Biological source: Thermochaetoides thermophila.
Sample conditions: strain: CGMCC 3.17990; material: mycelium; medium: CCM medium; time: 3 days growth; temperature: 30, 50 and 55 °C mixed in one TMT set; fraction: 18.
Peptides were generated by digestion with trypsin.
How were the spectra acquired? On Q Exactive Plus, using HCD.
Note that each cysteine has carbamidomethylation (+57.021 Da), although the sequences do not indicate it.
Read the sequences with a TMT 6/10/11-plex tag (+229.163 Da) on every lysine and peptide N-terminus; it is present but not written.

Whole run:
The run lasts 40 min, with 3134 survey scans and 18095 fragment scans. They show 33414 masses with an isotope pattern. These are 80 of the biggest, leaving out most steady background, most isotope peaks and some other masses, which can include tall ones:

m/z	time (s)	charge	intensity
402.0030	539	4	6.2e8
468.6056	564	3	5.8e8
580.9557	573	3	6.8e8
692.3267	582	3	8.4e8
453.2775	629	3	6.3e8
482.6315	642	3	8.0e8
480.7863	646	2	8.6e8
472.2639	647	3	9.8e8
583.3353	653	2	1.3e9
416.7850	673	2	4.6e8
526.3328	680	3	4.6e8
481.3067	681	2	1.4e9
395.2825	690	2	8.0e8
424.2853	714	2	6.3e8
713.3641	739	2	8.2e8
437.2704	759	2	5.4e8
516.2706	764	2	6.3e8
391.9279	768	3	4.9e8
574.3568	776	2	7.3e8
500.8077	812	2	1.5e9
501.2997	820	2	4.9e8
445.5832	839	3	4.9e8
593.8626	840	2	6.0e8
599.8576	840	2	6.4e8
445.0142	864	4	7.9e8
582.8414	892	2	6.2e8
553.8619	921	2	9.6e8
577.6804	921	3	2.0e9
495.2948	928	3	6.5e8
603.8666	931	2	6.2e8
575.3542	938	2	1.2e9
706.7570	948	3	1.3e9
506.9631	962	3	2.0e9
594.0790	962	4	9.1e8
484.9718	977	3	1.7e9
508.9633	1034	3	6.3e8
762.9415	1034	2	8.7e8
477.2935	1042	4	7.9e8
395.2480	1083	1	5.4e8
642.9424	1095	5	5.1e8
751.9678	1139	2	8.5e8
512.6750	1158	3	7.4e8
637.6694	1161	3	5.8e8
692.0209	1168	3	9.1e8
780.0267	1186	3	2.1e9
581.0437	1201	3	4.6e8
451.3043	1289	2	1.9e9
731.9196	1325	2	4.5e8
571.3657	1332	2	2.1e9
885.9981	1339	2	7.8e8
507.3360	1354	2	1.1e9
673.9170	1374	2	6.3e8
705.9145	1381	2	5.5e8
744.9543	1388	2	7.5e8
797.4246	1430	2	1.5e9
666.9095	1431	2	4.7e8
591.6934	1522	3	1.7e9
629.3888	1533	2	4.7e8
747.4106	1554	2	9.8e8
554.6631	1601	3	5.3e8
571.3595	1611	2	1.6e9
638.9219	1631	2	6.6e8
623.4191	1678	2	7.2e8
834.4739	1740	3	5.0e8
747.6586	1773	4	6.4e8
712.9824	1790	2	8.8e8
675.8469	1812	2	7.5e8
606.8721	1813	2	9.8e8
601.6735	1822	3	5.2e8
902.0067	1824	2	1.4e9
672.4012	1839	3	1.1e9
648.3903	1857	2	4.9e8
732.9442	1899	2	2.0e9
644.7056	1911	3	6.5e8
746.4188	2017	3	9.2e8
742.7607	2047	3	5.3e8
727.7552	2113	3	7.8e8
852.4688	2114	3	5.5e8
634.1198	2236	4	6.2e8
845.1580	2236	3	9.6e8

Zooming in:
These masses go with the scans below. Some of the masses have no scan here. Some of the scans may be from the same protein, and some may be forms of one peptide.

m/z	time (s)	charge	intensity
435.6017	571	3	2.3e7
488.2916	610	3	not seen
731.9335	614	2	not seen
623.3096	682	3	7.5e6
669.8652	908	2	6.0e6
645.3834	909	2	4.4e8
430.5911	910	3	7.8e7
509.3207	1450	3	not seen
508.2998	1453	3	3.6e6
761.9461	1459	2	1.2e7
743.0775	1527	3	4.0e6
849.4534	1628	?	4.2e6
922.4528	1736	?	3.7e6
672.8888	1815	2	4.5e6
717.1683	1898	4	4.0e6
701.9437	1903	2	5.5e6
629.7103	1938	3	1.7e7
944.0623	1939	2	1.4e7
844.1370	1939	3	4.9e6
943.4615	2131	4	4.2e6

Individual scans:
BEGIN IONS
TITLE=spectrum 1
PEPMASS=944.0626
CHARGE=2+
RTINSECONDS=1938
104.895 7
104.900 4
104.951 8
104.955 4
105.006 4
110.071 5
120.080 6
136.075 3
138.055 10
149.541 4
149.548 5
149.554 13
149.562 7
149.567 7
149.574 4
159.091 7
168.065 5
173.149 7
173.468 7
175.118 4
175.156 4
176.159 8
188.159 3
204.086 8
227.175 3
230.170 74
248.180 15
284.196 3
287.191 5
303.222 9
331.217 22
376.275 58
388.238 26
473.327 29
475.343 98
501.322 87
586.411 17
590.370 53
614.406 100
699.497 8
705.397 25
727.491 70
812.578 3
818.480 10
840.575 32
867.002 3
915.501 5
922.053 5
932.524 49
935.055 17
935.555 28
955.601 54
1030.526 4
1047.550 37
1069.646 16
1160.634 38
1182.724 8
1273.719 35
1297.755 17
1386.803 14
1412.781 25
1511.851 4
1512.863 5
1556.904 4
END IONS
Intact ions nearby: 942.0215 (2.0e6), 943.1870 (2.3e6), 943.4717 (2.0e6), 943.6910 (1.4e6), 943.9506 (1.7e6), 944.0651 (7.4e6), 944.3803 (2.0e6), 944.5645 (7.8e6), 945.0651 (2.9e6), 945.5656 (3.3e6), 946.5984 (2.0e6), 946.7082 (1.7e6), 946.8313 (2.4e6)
Likeliest peptide: TGLIIIDNIDDVK
How sure: firm, 99%
Protein: tRNA ligase (CTHT_0034810, G0S6G2, Chaetomium thermophilum)
Labelled peaks:
y1	376.275
y2	475.343
y3	590.370
y4	705.397
y5	818.480
y6	932.524
y7	1047.550
y8	1160.634
y9	1273.719
y10	1386.803
y12	1556.904
b1	331.217
b2	388.238
b3	501.322
b4	614.406
b5	727.491
b6	840.575
b7	955.601
b8	1069.646
b9	1182.724
b10	1297.755
b11	1412.781
b12	1511.851
y6-NH3	915.501
y7-NH3	1030.526
a1	303.222
a3	473.327
a4	586.411
a5	699.497
a6	812.578
parent-H2O++	935.055
parent-NH3++	935.555
internal-LI	227.175
internal-GLI	284.196
intact tag	230.170
b12 M+1	1512.863

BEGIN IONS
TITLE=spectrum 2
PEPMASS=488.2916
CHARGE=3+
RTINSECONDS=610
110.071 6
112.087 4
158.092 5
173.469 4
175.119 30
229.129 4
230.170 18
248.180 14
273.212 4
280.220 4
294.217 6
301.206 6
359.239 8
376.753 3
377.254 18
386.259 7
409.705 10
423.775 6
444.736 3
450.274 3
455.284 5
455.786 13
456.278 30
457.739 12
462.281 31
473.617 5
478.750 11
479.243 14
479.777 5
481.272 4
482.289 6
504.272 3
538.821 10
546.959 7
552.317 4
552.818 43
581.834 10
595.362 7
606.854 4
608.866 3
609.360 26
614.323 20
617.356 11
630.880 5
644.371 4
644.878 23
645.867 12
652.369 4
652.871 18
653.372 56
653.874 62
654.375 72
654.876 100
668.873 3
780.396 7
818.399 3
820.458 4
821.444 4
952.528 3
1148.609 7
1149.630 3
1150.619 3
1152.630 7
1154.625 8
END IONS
Likeliest peptide: ASTKEELAR
How sure: good, 95%
Protein: a variant or close relative of tRNA ligase (CTHT_0034810, G0S6G2, Chaetomium thermophilum)
Labelled peaks:
y1	175.119
y3	359.239
y8++	581.834
b1	301.206
b4++	423.775
b6++	552.818
b7++	609.360
b8++	644.878
y1-NH3	158.092
y2-NH3	229.129
a1	273.212
parent-H2O+++	482.289
imm R-NH3	112.087
intact tag	230.170

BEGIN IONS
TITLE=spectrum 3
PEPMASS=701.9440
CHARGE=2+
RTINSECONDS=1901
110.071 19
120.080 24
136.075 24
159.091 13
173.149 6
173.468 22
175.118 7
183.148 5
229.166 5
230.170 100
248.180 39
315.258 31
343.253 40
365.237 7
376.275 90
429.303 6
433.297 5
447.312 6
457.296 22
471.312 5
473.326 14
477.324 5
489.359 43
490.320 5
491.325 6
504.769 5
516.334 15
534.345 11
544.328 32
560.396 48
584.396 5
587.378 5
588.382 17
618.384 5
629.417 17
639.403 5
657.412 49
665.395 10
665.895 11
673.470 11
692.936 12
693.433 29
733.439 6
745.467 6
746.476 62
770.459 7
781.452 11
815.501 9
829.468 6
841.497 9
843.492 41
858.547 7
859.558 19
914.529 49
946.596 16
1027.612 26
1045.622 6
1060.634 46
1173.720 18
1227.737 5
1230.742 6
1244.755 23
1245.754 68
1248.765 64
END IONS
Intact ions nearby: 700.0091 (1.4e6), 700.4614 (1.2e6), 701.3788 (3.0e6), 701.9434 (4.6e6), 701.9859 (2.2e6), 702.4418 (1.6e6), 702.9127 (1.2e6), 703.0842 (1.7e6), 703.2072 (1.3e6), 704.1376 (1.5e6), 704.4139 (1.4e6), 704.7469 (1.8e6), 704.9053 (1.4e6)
Likeliest peptide: INSLWALK
How sure: firm, 99%
Protein: Uncharacterized protein (CTHT_0013540, G0S1G7, Chaetomium thermophilum)
Labelled peaks:
y1	376.275
y2	489.359
y3	560.396
y4	746.476
y5	859.558
y6	946.596
y7	1060.634
b1	343.253
b2	457.296
b3	544.328
b4	657.412
b5	843.492
b6	914.529
b7	1027.612
b4-H2O	639.403
a1	315.258
a2	429.303
a3	516.334
a4	629.417
a5	815.501
parent-H2O++	692.936
parent-NH3++	693.433
imm W	159.091
intact tag	230.170

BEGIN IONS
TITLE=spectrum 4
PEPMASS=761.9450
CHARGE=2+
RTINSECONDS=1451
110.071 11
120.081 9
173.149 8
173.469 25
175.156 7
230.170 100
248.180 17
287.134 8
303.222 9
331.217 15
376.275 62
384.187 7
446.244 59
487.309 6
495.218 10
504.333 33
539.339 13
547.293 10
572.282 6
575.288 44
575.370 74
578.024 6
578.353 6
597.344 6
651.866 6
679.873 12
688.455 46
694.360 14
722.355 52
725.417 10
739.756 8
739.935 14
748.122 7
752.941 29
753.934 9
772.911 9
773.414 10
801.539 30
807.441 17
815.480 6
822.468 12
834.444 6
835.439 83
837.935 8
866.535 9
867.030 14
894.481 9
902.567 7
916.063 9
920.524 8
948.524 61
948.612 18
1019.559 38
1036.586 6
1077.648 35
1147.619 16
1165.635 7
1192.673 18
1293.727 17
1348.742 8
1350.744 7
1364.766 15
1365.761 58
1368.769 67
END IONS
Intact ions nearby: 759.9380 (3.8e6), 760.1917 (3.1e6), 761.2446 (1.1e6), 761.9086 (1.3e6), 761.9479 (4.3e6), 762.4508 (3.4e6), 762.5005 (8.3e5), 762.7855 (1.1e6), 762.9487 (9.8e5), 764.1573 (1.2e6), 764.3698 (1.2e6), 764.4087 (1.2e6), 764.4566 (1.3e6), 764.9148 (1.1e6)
Likeliest peptide: TN(deam)EFLIAQK
How sure: firm, 99%
Protein: Cytochrome c oxidase polypeptide V (CTHT_0001220, G0RZ05, Chaetomium thermophilum)
Labelled peaks:
y1	376.275
y2	504.333
y3	575.370
y4	688.455
y5	801.539
y6	948.612
y7	1077.648
y8	1192.673
b1	331.217
b2	446.244
b3	575.288
b4	722.355
b5	835.439
b6	948.524
b7	1019.559
b8	1147.619
y2-NH3	487.309
a1	303.222
a3	547.293
a4	694.360
a5	807.441
a6	920.524
parent-H2O++	752.941
imm F	120.081
intact tag	230.170

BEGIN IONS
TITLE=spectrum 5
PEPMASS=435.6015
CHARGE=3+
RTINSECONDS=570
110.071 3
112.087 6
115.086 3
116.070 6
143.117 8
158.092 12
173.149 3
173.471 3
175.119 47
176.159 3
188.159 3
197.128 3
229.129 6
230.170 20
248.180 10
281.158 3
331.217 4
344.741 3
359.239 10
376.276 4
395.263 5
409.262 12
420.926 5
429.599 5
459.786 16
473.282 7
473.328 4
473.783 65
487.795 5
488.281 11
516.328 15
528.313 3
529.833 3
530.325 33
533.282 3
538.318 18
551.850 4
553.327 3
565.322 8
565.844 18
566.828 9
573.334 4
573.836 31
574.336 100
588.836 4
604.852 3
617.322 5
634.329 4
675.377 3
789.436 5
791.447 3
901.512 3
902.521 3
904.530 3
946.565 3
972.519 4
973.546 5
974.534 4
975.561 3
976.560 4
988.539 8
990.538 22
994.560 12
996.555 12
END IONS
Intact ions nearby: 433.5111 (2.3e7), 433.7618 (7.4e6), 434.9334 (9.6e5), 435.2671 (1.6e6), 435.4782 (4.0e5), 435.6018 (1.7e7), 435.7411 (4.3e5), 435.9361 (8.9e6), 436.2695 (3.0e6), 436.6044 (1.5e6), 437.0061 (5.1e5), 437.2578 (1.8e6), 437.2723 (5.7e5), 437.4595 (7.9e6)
Against scan 2, this peptide measures about 158.07 Da lighter. Recurring here: that scan's y1 and y3. Shifted by that mass, divided by the ion's charge: scan 2's b4++ to 344.741 (b2++ here), b6++ to 473.783 (b4++ here), b7++ to 530.325 (b5++ here), b8++ to 565.844 (b6++ here).
Likeliest peptide: TKEELAR
How sure: firm, 99%
Protein: tRNA ligase (CTHT_0034810, G0S6G2, Chaetomium thermophilum)
Labelled peaks:
y1	175.119
y3	359.239
y4	488.281
y5	617.322
y6++	487.795
b1	331.217
b2++	344.741
b3++	409.262
b4	946.565
b4++	473.783
b5++	530.325
b6++	565.844
y1-NH3	158.092
y2-NH3	229.129
parent-H2O+++	429.599
imm R-NH3	112.087
intact tag	230.170

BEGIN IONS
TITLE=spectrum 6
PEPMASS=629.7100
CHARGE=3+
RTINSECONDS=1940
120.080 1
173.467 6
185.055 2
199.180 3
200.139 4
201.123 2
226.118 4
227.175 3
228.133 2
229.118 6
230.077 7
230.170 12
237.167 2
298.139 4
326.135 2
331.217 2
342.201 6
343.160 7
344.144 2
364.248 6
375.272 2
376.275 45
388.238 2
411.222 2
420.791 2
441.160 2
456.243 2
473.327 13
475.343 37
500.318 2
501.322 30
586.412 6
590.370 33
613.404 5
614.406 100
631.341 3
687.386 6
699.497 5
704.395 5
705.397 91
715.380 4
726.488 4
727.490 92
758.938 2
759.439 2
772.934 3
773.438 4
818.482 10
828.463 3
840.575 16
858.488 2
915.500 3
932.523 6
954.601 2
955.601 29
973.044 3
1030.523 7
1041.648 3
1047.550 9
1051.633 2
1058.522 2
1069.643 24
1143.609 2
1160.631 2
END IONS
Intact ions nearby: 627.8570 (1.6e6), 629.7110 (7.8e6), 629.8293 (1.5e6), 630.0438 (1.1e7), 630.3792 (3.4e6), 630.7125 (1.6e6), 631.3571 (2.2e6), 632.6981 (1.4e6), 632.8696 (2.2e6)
The same neutral mass as scan 1, in a different charge state and at about the same time. The peaks in common include that scan's y1, y2, y3, y4, y5, y6, y7 and y8.
Likeliest peptide: TGLIIIDNIDDVK
How sure: firm, 99%
Protein: tRNA ligase (CTHT_0034810, G0S6G2, Chaetomium thermophilum)
Labelled peaks:
y1	376.275
y2	475.343
y3	590.370
y4	705.397
y5	818.482
y6	932.523
y7	1047.550
y8	1160.631
b1	331.217
b2	388.238
b3	501.322
b4	614.406
b5	727.490
b6	840.575
b7	955.601
b8	1069.643
y4-H2O	687.386
y6-NH3	915.500
y7-NH3	1030.523
y8-NH3	1143.609
b8-H2O	1051.633
a3	473.327
a4	586.412
a5	699.497
a8	1041.648
internal-LI-CO	199.180
internal-NI-CO	200.139
internal-ID-CO	201.123
internal-LI	227.175
internal-NI	228.133
internal-ID	229.118
internal-DN	230.077
internal-IID	342.201
internal-IDN	343.160
internal-IDD	344.144
internal-IIDN	456.243
intact tag	230.170

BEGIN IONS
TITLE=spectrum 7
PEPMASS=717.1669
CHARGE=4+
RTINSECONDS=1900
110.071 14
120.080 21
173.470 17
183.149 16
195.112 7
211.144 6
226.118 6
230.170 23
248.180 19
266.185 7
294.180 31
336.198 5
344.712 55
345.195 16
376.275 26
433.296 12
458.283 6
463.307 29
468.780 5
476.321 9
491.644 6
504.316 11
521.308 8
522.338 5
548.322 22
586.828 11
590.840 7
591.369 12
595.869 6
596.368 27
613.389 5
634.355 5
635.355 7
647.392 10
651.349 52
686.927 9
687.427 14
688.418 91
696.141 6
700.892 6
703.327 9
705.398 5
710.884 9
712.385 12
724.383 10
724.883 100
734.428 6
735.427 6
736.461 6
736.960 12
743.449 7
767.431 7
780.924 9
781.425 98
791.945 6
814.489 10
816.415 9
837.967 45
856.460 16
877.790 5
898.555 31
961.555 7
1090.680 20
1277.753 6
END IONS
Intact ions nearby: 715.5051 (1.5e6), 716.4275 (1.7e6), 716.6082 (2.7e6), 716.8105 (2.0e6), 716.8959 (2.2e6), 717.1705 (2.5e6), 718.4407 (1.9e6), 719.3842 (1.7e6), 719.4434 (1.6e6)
Likeliest peptide: DKNPGAMEFLLPPVPIPQSK
How sure: firm, 99%
Protein: Uncharacterized protein (CTHT_0013540, G0S1G7, Chaetomium thermophilum)
Labelled peaks:
y1	376.275
y2	463.307
y3	591.369
y4	688.418
y4++	344.712
y6	898.555
y9++	596.368
b1	345.195
b6++	521.308
b7++	586.828
b8++	651.349
b9++	724.883
b10++	781.425
b11++	837.967
y4-NH3++	336.198
internal-LP-CO	183.149
internal-PP	195.112
internal-LP	211.144
internal-PQ	226.118
internal-PPV	294.180
internal-PPVPI	504.316
imm F	120.080
intact tag	230.170

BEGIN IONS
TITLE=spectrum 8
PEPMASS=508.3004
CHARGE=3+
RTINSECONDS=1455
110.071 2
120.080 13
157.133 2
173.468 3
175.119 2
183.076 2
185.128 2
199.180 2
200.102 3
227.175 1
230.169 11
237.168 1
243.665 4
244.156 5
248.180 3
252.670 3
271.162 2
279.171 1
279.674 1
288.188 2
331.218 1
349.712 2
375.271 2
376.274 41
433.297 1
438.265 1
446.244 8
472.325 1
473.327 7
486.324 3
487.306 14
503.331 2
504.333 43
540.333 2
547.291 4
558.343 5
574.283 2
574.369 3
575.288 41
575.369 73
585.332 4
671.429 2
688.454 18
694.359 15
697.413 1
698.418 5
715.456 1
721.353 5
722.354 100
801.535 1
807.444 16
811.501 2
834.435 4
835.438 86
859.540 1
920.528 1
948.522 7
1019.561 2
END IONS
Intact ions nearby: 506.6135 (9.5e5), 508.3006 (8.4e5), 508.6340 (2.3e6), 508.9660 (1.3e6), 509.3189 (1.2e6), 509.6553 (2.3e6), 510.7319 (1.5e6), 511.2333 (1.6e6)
Same neutral mass as scan 4, at another charge and at about the same time. The peaks in common include scan 4's b5, b6, b7, y1, y2, y3, y4 and y5.
Likeliest peptide: TN(deam)EFLIAQK
How sure: firm, 99%
Protein: Cytochrome c oxidase polypeptide V (CTHT_0001220, G0RZ05, Chaetomium thermophilum)
Labelled peaks:
y1	376.274
y2	504.333
y2++	252.670
y3	575.369
y3++	288.188
y4	688.454
y5	801.535
b1	331.218
b2	446.244
b3	575.288
b4	722.354
b5	835.438
b6	948.522
b7	1019.561
y2-H2O	486.324
y2-NH3	487.306
y2-NH3++	244.156
y3-NH3	558.343
y3-NH3++	279.674
y4-NH3	671.429
a3	547.291
a4	694.359
a5	807.444
a6	920.528
internal-IA-CO	157.133
internal-IA	185.128
internal-LI-CO	199.180
internal-AQ	200.102
internal-LI	227.175
imm F	120.080
intact tag	230.169

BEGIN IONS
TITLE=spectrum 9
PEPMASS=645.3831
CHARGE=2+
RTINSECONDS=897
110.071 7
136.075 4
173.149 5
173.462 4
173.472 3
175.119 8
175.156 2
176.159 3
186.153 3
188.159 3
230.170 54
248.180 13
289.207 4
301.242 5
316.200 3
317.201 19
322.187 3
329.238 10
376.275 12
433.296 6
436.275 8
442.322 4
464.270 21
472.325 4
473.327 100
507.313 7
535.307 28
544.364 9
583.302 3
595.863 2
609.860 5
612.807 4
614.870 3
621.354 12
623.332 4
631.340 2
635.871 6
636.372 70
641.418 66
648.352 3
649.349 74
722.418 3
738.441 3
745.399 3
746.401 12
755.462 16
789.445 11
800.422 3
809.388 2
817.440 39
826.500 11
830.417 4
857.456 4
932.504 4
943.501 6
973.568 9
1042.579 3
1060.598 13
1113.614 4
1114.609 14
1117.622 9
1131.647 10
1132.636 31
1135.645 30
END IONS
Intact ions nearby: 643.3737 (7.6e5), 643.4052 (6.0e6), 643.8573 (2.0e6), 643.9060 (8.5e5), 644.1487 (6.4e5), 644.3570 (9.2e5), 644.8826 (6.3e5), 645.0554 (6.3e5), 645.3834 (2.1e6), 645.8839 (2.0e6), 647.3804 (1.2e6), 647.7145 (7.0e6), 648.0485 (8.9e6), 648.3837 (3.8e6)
Likeliest peptide: SFANPAPK
How sure: firm, 99%
Protein: Cytochrome c oxidase polypeptide V (CTHT_0001220, G0RZ05, Chaetomium thermophilum)
Labelled peaks:
y1	376.275
y2	473.327
y3	544.364
y4	641.418
y5	755.462
y6	826.500
y7	973.568
b1	317.201
b2	464.270
b3	535.307
b4	649.349
b5	746.401
b6	817.440
b4-H2O	631.340
a1	289.207
a2	436.275
a3	507.313
a4	621.354
a6	789.445
parent-H2O++	636.372
intact tag	230.170

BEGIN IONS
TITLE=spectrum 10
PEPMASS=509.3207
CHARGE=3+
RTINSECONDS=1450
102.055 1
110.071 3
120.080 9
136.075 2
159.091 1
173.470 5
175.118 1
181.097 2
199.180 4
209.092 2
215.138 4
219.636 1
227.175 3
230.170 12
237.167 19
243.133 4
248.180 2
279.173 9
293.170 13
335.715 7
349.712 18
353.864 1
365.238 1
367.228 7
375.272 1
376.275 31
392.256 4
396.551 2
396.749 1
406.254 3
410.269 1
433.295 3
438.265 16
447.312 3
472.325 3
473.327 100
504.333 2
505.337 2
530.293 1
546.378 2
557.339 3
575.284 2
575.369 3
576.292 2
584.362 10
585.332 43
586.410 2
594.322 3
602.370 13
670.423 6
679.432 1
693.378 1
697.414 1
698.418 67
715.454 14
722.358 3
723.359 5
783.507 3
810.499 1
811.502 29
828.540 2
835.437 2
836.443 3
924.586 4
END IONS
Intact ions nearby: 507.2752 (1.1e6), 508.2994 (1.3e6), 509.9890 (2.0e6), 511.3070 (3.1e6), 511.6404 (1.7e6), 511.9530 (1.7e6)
Likeliest peptide: HAFLILEPK
How sure: firm, 99%
Protein: GTPase-activating protein (GAP)-like protein (CTHT_0073150, G0SHS0, Chaetomium thermophilum)
Labelled peaks:
y1	376.275
y2	473.327
y2++	237.167
y3	602.370
y4	715.454
y5	828.540
b1	367.228
b2	438.265
b2++	219.636
b3	585.332
b3++	293.170
b4	698.418
b4++	349.712
b5	811.502
b5++	406.254
b6	924.586
y3-H2O	584.362
a2	410.269
a3	557.339
a4	670.423
a5	783.507
internal-LI-CO	199.180
internal-LE-CO	215.138
internal-LI	227.175
internal-LE	243.133
imm E	102.055
imm H	110.071
imm F	120.080
intact tag	230.170

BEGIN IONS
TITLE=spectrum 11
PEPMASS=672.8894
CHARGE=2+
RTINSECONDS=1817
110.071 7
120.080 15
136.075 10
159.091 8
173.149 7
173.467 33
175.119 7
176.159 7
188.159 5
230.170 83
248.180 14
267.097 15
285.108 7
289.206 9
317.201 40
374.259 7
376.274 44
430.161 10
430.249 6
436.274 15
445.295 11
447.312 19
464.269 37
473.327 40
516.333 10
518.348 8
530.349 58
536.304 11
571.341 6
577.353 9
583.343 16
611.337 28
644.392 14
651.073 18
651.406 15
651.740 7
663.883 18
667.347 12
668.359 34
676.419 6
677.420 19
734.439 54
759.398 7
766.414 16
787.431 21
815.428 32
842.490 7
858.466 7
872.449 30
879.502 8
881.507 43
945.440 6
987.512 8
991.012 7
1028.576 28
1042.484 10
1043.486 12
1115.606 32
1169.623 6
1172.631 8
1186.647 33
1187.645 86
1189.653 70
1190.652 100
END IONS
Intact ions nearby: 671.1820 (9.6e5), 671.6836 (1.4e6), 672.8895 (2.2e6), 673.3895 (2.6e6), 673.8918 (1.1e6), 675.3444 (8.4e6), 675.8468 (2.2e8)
Likeliest peptide: SFFGFGPK
How sure: firm, 99%
Protein: GTPase-activating protein (GAP)-like protein (CTHT_0073150, G0SHS0, Chaetomium thermophilum)
Labelled peaks:
y1	376.274
y2	473.327
y3	530.349
y4	677.420
y5	734.439
y6	881.507
y7	1028.576
b1	317.201
b2	464.269
b3	611.337
b4	668.359
b5	815.428
b6	872.449
a1	289.206
a2	436.274
a3	583.343
a5	787.431
parent-H2O++	663.883
imm F	120.080
intact tag	230.170

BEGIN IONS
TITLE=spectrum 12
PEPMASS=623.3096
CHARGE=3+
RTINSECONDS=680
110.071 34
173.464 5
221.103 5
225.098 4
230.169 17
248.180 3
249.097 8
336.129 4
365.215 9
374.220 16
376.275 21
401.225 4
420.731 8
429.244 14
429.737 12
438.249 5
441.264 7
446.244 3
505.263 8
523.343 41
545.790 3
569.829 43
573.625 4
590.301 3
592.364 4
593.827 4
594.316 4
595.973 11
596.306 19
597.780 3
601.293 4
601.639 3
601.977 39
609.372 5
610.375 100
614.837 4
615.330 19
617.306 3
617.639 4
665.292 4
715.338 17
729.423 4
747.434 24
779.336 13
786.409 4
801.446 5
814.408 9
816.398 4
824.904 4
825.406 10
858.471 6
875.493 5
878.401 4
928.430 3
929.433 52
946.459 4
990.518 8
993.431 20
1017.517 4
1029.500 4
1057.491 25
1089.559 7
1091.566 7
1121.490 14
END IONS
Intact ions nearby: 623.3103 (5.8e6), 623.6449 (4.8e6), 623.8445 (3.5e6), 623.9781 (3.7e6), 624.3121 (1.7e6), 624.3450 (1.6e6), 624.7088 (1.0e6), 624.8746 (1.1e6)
Likeliest peptide: M(ox)QCNVDQHSFK
How sure: firm, 99%
Protein: Mannan endo-1,6-alpha-mannosidase (CTHT_0000200, G0RXS3, Chaetomium thermophilum)
Labelled peaks:
y1	376.275
y2	523.343
y3	610.375
y4	747.434
y4++	374.220
y5	875.493
y5++	438.249
y6	990.518
b2	505.263
b3	665.292
b4	779.336
b5	878.401
b6	993.431
b7	1121.490
y3-H2O	592.364
y4-H2O	729.423
y4-H2O++	365.215
y5-NH3	858.471
y5-H2O++	429.244
y5-NH3++	429.737
b2-CH4SO	441.264
b3-CH4SO	601.293
b4-CH4SO	715.338
b5-CH4SO	814.408
b6-CH4SO	929.433
b7-CH4SO	1057.491
parent-CH4SO+++	601.977
parent-H2O+++	617.306
parent-NH3+++	617.639
internal-HS	225.098
imm H	110.071
intact tag	230.169

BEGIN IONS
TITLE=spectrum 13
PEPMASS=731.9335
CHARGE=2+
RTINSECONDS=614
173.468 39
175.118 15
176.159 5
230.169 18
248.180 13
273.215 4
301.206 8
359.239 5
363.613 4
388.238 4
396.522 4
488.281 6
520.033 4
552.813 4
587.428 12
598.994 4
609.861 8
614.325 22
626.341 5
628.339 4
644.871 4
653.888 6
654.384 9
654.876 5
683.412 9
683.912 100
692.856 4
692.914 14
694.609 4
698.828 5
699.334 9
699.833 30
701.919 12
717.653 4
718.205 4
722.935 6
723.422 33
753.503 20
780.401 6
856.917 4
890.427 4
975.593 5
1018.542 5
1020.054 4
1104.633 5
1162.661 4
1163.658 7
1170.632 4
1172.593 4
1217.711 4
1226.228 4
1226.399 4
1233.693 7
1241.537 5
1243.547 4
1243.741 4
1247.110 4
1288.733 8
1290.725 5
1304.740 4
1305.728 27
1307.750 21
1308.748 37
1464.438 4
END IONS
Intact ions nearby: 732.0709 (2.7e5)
Same neutral mass as scan 2, in a different charge state and at about the same time. Recurring here: scan 2's b1, b6++, b8++, y1 and y3.
Likeliest peptide: ASTKEELAR
How sure: firm, 99%
Protein: a variant or close relative of tRNA ligase (CTHT_0034810, G0S6G2, Chaetomium thermophilum)
Labelled peaks:
y1	175.118
y3	359.239
y4	488.281
y8	1162.661
b1	301.206
b2	388.238
b5	975.593
b6	1104.633
b6++	552.813
b7	1217.711
b8	1288.733
b8++	644.871
a1	273.215
parent-H2O++	722.935
parent-NH3++	723.422
intact tag	230.169

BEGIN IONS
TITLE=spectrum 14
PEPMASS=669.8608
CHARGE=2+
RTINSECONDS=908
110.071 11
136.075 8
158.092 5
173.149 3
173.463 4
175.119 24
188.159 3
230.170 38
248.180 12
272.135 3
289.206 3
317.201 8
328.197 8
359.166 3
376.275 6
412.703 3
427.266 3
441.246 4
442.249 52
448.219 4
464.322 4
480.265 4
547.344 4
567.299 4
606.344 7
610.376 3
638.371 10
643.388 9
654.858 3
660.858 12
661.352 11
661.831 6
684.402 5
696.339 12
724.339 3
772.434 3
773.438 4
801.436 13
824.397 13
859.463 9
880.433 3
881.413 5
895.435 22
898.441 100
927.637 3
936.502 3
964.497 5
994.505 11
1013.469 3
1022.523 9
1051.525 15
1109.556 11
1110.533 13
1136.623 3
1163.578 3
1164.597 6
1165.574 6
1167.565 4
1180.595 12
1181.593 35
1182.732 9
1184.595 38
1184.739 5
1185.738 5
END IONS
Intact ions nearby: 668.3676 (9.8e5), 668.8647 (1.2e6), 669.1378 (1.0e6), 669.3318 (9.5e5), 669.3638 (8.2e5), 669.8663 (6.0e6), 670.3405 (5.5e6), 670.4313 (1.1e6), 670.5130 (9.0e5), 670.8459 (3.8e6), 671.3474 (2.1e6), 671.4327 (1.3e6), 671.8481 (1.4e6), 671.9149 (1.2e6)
Likeliest peptide: SYSEQAVGLR
How sure: firm, 99%
Protein: Uncharacterized protein (CTHT_0013540, G0S1G7, Chaetomium thermophilum)
Labelled peaks:
y1	175.119
y6	643.388
y7	772.434
y8	859.463
y9	1022.523
b1	317.201
b2	480.265
b3	567.299
b4	696.339
b5	824.397
b6	895.435
b7	994.505
b8	1051.525
y1-NH3	158.092
y3-NH3	328.197
y4-NH3	427.266
a1	289.206
parent-H2O++	660.858
parent-NH3++	661.352
imm Y	136.075
intact tag	230.170

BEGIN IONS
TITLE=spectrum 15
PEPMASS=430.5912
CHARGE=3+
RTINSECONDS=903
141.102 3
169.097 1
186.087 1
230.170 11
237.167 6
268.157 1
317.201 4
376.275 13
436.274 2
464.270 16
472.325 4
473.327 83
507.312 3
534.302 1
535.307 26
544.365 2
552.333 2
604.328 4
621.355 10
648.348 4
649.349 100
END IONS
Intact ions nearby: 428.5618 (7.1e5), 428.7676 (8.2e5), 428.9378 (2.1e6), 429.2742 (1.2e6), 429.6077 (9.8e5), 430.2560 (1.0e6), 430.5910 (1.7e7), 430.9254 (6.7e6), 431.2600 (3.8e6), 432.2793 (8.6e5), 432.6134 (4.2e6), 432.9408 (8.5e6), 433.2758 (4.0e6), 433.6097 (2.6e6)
The same neutral mass as scan 9, at another charge and at about the same time. Recurring here: that scan's b1, b2, b3, b4, y1, y2 and y3.
Likeliest peptide: SFANPAPK
How sure: firm, 99%
Protein: Cytochrome c oxidase polypeptide V (CTHT_0001220, G0RZ05, Chaetomium thermophilum)
Labelled peaks:
y1	376.275
y2	473.327
y2++	237.167
y3	544.365
b1	317.201
b2	464.270
b3	535.307
b4	649.349
a2	436.274
a3	507.312
a4	621.355
internal-PA-CO	141.102
internal-PA	169.097
internal-AN	186.087
intact tag	230.170

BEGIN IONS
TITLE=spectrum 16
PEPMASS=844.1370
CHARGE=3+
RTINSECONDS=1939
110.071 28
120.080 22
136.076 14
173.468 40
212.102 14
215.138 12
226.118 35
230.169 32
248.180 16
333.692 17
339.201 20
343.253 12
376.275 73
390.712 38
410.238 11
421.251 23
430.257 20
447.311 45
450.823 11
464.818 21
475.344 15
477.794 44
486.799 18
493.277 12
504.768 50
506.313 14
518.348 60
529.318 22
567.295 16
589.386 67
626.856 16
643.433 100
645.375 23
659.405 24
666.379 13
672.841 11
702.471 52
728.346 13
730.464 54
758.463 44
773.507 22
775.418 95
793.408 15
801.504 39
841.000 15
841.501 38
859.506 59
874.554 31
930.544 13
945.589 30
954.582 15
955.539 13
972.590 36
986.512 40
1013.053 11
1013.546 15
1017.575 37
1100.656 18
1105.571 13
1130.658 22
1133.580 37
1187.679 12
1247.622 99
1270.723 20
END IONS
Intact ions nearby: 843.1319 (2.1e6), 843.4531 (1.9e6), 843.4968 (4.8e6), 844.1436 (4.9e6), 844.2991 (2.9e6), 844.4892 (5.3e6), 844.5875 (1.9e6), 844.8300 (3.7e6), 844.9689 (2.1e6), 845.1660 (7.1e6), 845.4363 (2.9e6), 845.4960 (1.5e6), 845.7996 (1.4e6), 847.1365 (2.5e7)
Likeliest peptide: LYGPDPNFNPQLATAIAAAK
How sure: firm, 99%
Protein: Transcriptional regulatory protein (CTHT_0027090, G0S6W3, Chaetomium thermophilum)
Labelled peaks:
y1	376.275
y2	447.311
y3	518.348
y4	589.386
y5	702.471
y6	773.507
y7	874.554
y8	945.589
y18++	1013.053
b1	343.253
b2	506.313
b5	775.418
b7	986.512
b8	1133.580
b9	1247.622
internal-PQL	339.201
internal-PQLA	410.238
imm F	120.080
imm Y	136.076
intact tag	230.169
y18++ M+1	1013.546

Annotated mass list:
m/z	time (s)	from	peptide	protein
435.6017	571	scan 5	TKEELAR	tRNA ligase (G0S6G2)
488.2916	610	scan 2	ASTKEELAR	a variant or close relative of tRNA ligase (G0S6G2)
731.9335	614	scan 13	ASTKEELAR	a variant or close relative of tRNA ligase (G0S6G2)
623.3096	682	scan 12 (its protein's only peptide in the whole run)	M(ox)QCNVDQHSFK	Mannan endo-1,6-alpha-mannosidase (G0RXS3) (rests on one peptide)
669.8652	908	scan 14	SYSEQAVGLR	Uncharacterized protein (G0S1G7)
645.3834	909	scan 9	SFANPAPK	Cytochrome c oxidase polypeptide V (G0RZ05)
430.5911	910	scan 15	SFANPAPK	Cytochrome c oxidase polypeptide V (G0RZ05)
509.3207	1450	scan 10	HAFLILEPK	GTPase-activating protein (GAP)-like protein (G0SHS0)
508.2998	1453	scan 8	TN(deam)EFLIAQK	Cytochrome c oxidase polypeptide V (G0RZ05)
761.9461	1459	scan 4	TN(deam)EFLIAQK	Cytochrome c oxidase polypeptide V (G0RZ05)
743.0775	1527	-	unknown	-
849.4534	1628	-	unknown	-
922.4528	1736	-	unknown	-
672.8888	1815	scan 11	SFFGFGPK	GTPase-activating protein (GAP)-like protein (G0SHS0)
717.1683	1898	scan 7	DKNPGAMEFLLPPVPIPQSK	Uncharacterized protein (G0S1G7)
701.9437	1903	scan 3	INSLWALK	Uncharacterized protein (G0S1G7)
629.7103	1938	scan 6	TGLIIIDNIDDVK	tRNA ligase (G0S6G2)
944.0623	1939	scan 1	TGLIIIDNIDDVK	tRNA ligase (G0S6G2)
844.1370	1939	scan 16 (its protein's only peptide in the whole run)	LYGPDPNFNPQLATAIAAAK	Transcriptional regulatory protein (G0S6W3) (rests on one peptide)
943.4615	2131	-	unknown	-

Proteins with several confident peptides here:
- Scans 1, 2, 5, 6 and 13: 3 peptides of tRNA ligase (CTHT_0034810, G0S6G2, Chaetomium thermophilum) or of its close relatives.
- Scans 3, 7 and 14: 3 peptides of Uncharacterized protein (CTHT_0013540, G0S1G7, Chaetomium thermophilum). These scans cover residues 18-27, 300-319 and 684-691 of its 1012 residues.
- Scans 4, 8, 9 and 15: 2 peptides of Cytochrome c oxidase polypeptide V (CTHT_0001220, G0RZ05, Chaetomium thermophilum). These scans cover residues 116-123 and 133-141 of its 166 residues.
- Scans 10 and 11: 2 peptides of GTPase-activating protein (GAP)-like protein (CTHT_0073150, G0SHS0, Chaetomium thermophilum). These scans cover residues 913-921 and 1082-1089 of its 1482 residues.